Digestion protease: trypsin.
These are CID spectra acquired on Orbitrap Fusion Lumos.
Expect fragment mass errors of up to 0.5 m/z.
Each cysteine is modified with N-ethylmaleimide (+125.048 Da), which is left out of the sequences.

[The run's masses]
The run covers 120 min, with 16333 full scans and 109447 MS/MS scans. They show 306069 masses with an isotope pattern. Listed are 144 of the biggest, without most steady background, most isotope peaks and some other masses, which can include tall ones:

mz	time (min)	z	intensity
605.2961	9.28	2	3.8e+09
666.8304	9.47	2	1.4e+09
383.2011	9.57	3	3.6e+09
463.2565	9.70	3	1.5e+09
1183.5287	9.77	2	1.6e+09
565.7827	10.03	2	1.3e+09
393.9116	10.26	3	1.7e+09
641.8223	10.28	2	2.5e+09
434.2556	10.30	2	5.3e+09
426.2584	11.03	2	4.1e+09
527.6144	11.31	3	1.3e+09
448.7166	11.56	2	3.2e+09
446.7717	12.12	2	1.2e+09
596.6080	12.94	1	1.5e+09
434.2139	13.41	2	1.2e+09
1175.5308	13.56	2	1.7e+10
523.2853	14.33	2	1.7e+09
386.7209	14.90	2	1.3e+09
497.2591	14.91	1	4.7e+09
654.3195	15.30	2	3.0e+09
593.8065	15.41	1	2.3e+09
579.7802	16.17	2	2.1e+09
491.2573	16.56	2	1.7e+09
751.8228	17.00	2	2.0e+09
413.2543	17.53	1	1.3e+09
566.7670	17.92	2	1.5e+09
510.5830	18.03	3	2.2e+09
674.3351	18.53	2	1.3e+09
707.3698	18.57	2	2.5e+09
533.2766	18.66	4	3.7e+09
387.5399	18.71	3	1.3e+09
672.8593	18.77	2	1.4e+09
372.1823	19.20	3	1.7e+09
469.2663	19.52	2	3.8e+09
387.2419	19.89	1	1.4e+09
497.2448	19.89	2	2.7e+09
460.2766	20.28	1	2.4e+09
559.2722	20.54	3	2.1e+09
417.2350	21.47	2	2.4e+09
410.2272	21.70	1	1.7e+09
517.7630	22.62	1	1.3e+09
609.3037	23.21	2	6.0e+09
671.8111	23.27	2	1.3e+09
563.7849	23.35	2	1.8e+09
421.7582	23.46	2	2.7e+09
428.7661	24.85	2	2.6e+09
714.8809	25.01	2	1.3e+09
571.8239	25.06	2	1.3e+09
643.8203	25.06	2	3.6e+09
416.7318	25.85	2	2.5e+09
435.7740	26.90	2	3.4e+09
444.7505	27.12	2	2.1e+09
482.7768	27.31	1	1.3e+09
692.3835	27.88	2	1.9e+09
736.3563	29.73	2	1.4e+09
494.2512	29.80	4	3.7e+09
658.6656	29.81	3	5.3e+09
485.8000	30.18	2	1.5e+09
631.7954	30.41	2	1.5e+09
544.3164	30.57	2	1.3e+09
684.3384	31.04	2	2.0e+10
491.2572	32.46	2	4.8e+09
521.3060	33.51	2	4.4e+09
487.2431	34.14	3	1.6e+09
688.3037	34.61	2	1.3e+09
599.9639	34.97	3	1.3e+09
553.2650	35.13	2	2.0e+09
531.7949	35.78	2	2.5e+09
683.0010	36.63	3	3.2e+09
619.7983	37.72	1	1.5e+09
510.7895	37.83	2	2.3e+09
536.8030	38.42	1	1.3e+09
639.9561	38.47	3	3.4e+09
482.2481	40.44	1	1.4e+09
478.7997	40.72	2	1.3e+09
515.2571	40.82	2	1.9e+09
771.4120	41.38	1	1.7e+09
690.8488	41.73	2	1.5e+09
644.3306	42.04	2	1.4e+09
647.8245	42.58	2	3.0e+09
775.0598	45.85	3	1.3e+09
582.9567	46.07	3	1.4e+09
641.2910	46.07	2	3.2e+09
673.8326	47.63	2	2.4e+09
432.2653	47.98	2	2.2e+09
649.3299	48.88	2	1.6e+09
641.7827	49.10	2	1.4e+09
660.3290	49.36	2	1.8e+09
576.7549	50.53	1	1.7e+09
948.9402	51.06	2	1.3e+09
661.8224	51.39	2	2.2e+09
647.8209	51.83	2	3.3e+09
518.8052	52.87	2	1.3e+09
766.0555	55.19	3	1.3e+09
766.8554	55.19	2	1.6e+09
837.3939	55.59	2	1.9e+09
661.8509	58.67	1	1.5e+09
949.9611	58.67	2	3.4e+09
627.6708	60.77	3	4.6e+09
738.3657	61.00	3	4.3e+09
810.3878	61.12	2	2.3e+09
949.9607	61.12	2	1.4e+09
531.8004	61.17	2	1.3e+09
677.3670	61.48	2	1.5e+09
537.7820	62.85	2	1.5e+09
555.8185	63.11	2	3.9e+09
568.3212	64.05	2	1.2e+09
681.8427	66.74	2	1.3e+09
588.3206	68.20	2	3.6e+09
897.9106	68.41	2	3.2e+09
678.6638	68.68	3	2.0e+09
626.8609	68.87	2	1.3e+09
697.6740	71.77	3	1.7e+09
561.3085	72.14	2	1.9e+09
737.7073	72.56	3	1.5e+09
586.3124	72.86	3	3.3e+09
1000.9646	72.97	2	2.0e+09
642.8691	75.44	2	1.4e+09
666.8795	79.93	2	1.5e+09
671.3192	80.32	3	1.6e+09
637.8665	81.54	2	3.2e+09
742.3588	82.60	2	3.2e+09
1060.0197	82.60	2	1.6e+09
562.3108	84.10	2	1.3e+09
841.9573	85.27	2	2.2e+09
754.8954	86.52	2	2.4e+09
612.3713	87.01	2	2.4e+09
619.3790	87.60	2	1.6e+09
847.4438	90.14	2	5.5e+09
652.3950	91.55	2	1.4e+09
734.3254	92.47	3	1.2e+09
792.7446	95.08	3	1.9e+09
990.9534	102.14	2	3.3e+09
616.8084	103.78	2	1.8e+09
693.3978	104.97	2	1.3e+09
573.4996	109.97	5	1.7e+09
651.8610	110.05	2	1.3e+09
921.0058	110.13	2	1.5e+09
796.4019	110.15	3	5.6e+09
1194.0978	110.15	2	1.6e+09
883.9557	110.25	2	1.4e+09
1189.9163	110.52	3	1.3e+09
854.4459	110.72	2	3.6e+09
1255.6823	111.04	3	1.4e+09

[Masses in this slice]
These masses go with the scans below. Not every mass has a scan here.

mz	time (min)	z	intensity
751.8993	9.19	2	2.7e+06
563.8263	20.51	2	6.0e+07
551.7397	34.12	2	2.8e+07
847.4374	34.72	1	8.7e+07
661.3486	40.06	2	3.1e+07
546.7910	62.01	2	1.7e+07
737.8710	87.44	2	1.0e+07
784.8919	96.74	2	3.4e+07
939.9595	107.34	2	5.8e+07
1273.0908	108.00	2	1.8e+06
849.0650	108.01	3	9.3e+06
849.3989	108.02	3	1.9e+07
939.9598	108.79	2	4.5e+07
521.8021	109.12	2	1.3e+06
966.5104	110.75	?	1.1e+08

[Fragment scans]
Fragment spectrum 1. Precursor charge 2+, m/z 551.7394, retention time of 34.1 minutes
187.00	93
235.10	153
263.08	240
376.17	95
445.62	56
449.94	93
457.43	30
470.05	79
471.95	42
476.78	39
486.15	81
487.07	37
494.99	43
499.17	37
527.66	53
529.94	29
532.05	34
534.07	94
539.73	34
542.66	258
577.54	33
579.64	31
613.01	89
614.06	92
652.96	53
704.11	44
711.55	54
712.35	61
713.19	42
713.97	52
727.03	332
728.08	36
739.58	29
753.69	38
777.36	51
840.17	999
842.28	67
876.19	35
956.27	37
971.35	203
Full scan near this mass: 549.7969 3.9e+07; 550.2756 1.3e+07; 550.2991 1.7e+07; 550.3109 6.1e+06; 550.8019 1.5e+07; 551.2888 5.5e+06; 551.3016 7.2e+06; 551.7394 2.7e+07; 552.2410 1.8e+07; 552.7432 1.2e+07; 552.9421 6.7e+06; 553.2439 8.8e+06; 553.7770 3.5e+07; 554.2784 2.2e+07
Fragment assignments: 449.94 y4, 613.01 y5, 727.03 y6, 840.17 y7, 971.35 y8, 486.15 y8++, 263.08 b2, 376.17 b3, 652.96 b5, 956.27 b8, 471.95 b4-H2O, 235.10 a2, 542.66 precursor-H2O++, 728.08 y6 isotope
Proposed peptides:
1. MMINYGMDK (99%)

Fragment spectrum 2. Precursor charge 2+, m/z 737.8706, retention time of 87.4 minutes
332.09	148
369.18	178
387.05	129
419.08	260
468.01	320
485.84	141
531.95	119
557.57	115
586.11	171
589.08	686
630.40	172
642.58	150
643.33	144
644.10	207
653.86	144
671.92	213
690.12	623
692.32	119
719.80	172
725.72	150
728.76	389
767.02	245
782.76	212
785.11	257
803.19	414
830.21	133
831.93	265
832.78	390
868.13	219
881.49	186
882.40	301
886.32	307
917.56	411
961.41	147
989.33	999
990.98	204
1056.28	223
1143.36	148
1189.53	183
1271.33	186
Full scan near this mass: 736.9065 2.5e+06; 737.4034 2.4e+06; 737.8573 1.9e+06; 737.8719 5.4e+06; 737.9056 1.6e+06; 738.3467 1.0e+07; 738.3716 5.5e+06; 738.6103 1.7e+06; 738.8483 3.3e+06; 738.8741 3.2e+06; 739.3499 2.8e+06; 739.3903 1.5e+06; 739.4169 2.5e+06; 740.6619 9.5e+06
Fragment assignments: 332.09 y4, 419.08 y5, 531.95 y6, 589.08 y7, 690.12 y8, 803.19 y9, 989.33 y10, 1189.53 y12, 387.05 b3, 485.84 b4, 671.92 b5, 785.11 b6, 886.32 b7, 1056.28 b9, 1143.36 b10, 1271.33 b12, 468.01 b4-H2O, 653.86 b5-H2O, 767.02 b6-H2O, 868.13 b7-H2O, 644.10 a5, 728.76 precursor-H2O++
Proposed peptides:
1. GCTVWLTGLSGAGK (99%)

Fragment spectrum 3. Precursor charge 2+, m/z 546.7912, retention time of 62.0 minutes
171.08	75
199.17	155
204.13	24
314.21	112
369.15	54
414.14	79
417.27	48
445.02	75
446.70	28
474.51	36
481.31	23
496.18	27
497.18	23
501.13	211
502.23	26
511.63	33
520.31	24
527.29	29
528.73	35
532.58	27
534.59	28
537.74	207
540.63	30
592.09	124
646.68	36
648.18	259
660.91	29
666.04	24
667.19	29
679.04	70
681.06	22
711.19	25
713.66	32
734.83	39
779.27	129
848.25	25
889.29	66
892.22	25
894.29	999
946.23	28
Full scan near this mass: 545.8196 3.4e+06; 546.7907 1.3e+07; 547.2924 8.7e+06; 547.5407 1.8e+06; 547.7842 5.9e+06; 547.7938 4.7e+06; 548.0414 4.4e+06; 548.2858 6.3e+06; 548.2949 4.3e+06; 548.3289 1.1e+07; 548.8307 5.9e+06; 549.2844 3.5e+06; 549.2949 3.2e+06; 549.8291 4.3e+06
Fragment assignments: 204.13 y2, 414.14 y4, 501.13 y5, 648.18 y6, 779.27 y7, 894.29 y8, 199.17 b2, 314.21 b3, 445.02 b4, 592.09 b5, 679.04 b6, 889.29 b8, 946.23 b9, 171.08 a2, 537.74 precursor-H2O++, 502.23 y5 isotope
Proposed peptides:
1. VVDMFSPIGK (99%)

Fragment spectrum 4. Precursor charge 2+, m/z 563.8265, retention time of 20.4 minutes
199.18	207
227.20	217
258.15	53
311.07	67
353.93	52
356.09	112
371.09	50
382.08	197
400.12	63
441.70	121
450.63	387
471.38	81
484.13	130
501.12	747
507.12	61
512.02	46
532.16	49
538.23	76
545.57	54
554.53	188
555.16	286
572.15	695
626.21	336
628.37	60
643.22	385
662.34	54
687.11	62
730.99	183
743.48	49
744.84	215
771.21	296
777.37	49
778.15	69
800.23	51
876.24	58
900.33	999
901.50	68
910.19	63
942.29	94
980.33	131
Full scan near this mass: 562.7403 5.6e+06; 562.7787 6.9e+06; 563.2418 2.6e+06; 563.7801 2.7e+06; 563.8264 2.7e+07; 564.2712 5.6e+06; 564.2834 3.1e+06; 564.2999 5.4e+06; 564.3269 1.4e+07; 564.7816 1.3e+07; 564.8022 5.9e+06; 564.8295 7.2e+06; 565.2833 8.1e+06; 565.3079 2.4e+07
Fragment assignments: 501.12 y5, 572.15 y6, 643.22 y7, 771.21 y8, 900.33 y9, 450.63 y9++, 507.12 y10++, 227.20 b2, 356.09 b3, 484.13 b4, 626.21 b6, 980.33 b10, 441.70 y9-H2O++, 538.23 b5-NH3, 199.18 a2, 554.53 precursor-H2O++, 901.50 y9 isotope
Proposed peptides:
1. LIEQAAPTGVK (99%)

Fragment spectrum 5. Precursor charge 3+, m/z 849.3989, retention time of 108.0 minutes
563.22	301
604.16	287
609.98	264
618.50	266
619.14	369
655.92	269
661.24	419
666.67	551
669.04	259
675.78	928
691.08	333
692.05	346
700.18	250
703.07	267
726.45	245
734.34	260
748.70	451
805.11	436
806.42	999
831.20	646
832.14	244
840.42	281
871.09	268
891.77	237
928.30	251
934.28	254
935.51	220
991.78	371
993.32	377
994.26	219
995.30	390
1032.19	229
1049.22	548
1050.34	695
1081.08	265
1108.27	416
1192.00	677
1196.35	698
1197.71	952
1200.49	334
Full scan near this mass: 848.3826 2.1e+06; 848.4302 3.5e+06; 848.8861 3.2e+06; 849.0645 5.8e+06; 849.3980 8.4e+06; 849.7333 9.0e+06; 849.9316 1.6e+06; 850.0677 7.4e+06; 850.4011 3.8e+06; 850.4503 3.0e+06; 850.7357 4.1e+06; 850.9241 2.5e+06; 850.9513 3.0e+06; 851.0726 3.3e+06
Fragment assignments: 604.16 y5, 691.08 y6, 805.11 y7, 934.28 y8, 1049.22 y9, 1196.35 y10, 991.78 y17++, 1108.27 b9, 619.14 b10++, 748.70 b12++, 806.42 b13++, 871.09 b14++, 928.30 b15++, 1200.49 b20++, 1032.19 y9-NH3
Proposed peptides:
1. FMHFINGFNQLFDENSNETIK at M+1 (98%)

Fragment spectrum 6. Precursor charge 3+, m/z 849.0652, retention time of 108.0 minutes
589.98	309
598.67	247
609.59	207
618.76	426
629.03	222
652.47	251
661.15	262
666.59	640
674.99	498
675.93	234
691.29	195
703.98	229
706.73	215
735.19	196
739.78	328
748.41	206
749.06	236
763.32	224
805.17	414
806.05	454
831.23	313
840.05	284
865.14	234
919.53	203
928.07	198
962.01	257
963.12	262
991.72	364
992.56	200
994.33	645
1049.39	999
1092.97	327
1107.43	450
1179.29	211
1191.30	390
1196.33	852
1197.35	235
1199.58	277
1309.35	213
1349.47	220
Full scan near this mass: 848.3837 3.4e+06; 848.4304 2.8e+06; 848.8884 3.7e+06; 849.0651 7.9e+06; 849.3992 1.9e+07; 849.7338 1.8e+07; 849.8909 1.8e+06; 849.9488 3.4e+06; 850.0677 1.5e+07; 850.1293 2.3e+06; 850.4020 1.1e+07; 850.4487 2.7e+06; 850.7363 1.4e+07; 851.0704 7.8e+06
Fragment assignments: 691.29 y6, 805.17 y7, 1049.39 y9, 1196.33 y10, 598.67 y10++, 1309.35 y11, 991.72 y17++, 1199.58 y20++, 994.33 b8, 618.76 b10++, 1349.47 b11, 674.99 b11++, 749.06 b12++, 806.05 b13++, 928.07 b15++, 1092.97 b18++, 609.59 b10-H2O++, 739.78 b12-H2O++, 1197.35 y10 isotope
Proposed peptides:
1. FMHFINGFNQLFDENSNETIK (99%)

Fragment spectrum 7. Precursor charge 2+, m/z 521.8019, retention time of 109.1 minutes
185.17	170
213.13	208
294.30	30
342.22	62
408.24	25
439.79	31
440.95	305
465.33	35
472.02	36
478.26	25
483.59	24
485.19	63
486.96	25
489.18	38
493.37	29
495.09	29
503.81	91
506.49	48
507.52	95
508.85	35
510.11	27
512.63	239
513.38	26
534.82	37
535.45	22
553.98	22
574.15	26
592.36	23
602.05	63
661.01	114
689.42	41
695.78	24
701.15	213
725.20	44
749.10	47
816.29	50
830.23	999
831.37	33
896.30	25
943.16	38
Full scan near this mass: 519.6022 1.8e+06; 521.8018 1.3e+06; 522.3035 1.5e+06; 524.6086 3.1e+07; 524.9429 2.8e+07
Fragment assignments: 440.95 y3, 553.98 y4, 701.15 y5, 830.23 y6, 943.16 y7, 213.13 b2, 489.18 b4, 602.05 b5, 749.10 b6, 896.30 b7, 185.17 a2, 574.15 a5, 512.63 precursor-H2O++, 831.37 y6 isotope
Proposed peptides:
1. VIEFLFFK (99%)

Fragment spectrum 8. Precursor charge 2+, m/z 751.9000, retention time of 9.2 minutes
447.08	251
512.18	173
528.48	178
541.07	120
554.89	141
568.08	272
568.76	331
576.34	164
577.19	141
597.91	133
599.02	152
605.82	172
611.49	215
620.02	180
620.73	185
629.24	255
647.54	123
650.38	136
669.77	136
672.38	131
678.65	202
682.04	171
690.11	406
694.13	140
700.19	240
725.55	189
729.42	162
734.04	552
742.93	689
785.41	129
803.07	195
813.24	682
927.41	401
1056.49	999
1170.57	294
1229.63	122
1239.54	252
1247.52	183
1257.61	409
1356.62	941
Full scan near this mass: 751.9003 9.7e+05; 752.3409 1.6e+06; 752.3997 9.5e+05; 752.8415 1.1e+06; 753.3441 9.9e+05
Fragment assignments: 447.08 y4, 576.34 y5, 690.11 y6, 1247.52 y12, 512.18 b5, 599.02 b6, 700.19 b7, 813.24 b8, 927.41 b9, 1056.49 b10, 1170.57 b11, 1257.61 b12, 629.24 b12++, 1356.62 b13, 1239.54 b12-H2O, 785.41 y7-H2O or a8, 742.93 precursor-H2O++
Proposed peptides:
1. VRAGQSTINENSVK (99%)

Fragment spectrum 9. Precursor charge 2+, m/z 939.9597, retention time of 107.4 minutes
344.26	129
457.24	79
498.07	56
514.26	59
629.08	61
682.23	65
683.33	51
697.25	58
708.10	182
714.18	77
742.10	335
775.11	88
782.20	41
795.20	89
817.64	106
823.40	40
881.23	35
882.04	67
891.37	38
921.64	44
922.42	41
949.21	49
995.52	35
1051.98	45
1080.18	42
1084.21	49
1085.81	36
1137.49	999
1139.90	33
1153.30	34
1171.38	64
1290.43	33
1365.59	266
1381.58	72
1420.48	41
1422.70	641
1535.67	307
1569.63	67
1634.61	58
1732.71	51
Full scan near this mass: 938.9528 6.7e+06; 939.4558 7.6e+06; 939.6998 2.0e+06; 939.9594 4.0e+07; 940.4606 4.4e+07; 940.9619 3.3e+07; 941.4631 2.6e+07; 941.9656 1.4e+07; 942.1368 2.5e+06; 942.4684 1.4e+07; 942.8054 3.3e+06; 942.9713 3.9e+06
Fragment assignments: 498.07 y4, 708.10 y6, 795.20 y7, 1137.49 y11, 1365.59 y12, 1422.70 y13, 1535.67 y14, 1634.61 y15, 817.64 y15++, 891.37 y16++, 344.26 b3, 457.24 b4, 514.26 b5, 742.10 b6, 1171.38 b11, 1381.58 b13, 1569.63 b15, 1732.71 b16, 1153.30 b11-H2O, 1420.48 b14-H2O, 714.18 a6
Proposed peptides:
1. PFVLGCPTGSSPLGMYK (99%)

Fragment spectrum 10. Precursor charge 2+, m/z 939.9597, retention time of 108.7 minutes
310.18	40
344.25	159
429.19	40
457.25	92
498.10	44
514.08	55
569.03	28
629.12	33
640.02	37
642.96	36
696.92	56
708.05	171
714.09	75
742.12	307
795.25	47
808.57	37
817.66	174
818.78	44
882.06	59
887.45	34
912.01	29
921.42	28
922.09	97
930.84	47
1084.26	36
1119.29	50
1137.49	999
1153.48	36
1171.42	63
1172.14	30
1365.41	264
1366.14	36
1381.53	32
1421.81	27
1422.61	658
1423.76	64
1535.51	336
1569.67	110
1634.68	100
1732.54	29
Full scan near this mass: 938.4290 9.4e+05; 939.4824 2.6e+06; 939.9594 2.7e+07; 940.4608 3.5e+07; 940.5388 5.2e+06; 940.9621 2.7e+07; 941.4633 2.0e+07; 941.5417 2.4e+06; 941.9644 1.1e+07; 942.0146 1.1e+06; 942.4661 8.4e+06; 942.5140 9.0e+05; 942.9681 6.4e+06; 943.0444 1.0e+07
Same precursor as scan 9. The peaks in common include scan 9's y6, y7, y11, y12, y13, y14, y15 and y15++.
Fragment assignments: 310.18 y2, 498.10 y4, 708.05 y6, 795.25 y7, 1137.49 y11, 569.03 y11++, 1365.41 y12, 1422.61 y13, 1535.51 y14, 1634.68 y15, 817.66 y15++, 344.25 b3, 457.25 b4, 514.08 b5, 742.12 b6, 1084.26 b10, 1171.42 b11, 1381.53 b13, 1569.67 b15, 1732.54 b16, 921.42 y9-H2O, 1119.29 y11-H2O, 1153.48 b11-H2O, 429.19 a4, 714.09 a6, 922.09 b8-H2O or y9-NH3, 930.84 precursor-H2O++, 1423.76 y13 isotope
Proposed peptides:
1. PFVLGCPTGSSPLGMYK (99%)

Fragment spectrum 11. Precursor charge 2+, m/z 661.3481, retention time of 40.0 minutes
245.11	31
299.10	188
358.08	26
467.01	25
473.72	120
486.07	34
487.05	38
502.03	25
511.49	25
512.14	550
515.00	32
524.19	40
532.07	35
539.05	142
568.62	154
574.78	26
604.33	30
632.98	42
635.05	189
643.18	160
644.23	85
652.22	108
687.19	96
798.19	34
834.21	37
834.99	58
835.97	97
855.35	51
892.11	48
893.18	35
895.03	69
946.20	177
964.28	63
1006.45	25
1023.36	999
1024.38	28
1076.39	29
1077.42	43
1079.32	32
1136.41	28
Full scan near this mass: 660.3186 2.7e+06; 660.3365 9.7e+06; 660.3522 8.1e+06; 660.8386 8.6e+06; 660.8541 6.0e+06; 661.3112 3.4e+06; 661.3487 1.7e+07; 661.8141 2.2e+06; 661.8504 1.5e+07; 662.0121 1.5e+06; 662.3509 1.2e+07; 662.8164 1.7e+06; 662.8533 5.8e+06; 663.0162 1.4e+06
Fragment assignments: 635.05 y5, 798.19 y6, 855.35 y7, 1023.36 y9, 512.14 y9++, 1136.41 y10, 568.62 y10++, 632.98 y11++, 299.10 b3, 467.01 b5, 524.19 b6, 687.19 b7, 358.08 y3-NH3, 1006.45 y9-NH3, 652.22 precursor-H2O++, 1024.38 y9 isotope
Proposed peptides:
1. GQIPAGYPYTVR (99%)

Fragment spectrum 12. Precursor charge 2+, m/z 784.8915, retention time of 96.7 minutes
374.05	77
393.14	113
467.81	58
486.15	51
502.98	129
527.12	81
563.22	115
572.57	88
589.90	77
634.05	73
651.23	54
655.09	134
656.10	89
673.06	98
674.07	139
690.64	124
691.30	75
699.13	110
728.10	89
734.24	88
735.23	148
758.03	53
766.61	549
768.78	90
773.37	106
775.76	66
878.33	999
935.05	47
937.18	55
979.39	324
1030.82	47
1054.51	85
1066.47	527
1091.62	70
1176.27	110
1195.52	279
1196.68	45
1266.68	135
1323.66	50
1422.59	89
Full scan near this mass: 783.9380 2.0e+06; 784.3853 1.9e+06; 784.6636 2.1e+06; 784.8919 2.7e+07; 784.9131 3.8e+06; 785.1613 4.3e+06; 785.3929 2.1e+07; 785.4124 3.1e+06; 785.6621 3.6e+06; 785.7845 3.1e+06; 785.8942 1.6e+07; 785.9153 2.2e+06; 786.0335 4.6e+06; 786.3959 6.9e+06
Fragment assignments: 393.14 y3, 563.22 y5, 878.33 y8, 979.39 y9, 1066.47 y10, 1195.52 y11, 1266.68 y12, 699.13 y13++, 374.05 b4, 502.98 b5, 691.30 b7, 1323.66 b13, 1422.59 b14, 486.15 b5-NH3, 673.06 b7-H2O, 674.07 b7-NH3, 775.76 precursor-H2O++, 1196.68 y11 isotope
Proposed peptides:
1. GNMAESTPFAGLFVK (99%)

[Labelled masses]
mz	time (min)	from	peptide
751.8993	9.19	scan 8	VRAGQSTINENSVK
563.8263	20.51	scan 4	LIEQAAPTGVK
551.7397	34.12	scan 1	MMINYGMDK
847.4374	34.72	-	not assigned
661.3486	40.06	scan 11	GQIPAGYPYTVR
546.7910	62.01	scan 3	VVDMFSPIGK
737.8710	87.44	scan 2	GCTVWLTGLSGAGK
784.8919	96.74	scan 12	GNMAESTPFAGLFVK
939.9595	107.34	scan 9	PFVLGCPTGSSPLGMYK
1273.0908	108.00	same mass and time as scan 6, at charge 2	FMHFINGFNQLFDENSNETIK
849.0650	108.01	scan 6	FMHFINGFNQLFDENSNETIK
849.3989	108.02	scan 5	FMHFINGFNQLFDENSNETIK at M+1
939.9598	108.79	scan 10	PFVLGCPTGSSPLGMYK
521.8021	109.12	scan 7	VIEFLFFK
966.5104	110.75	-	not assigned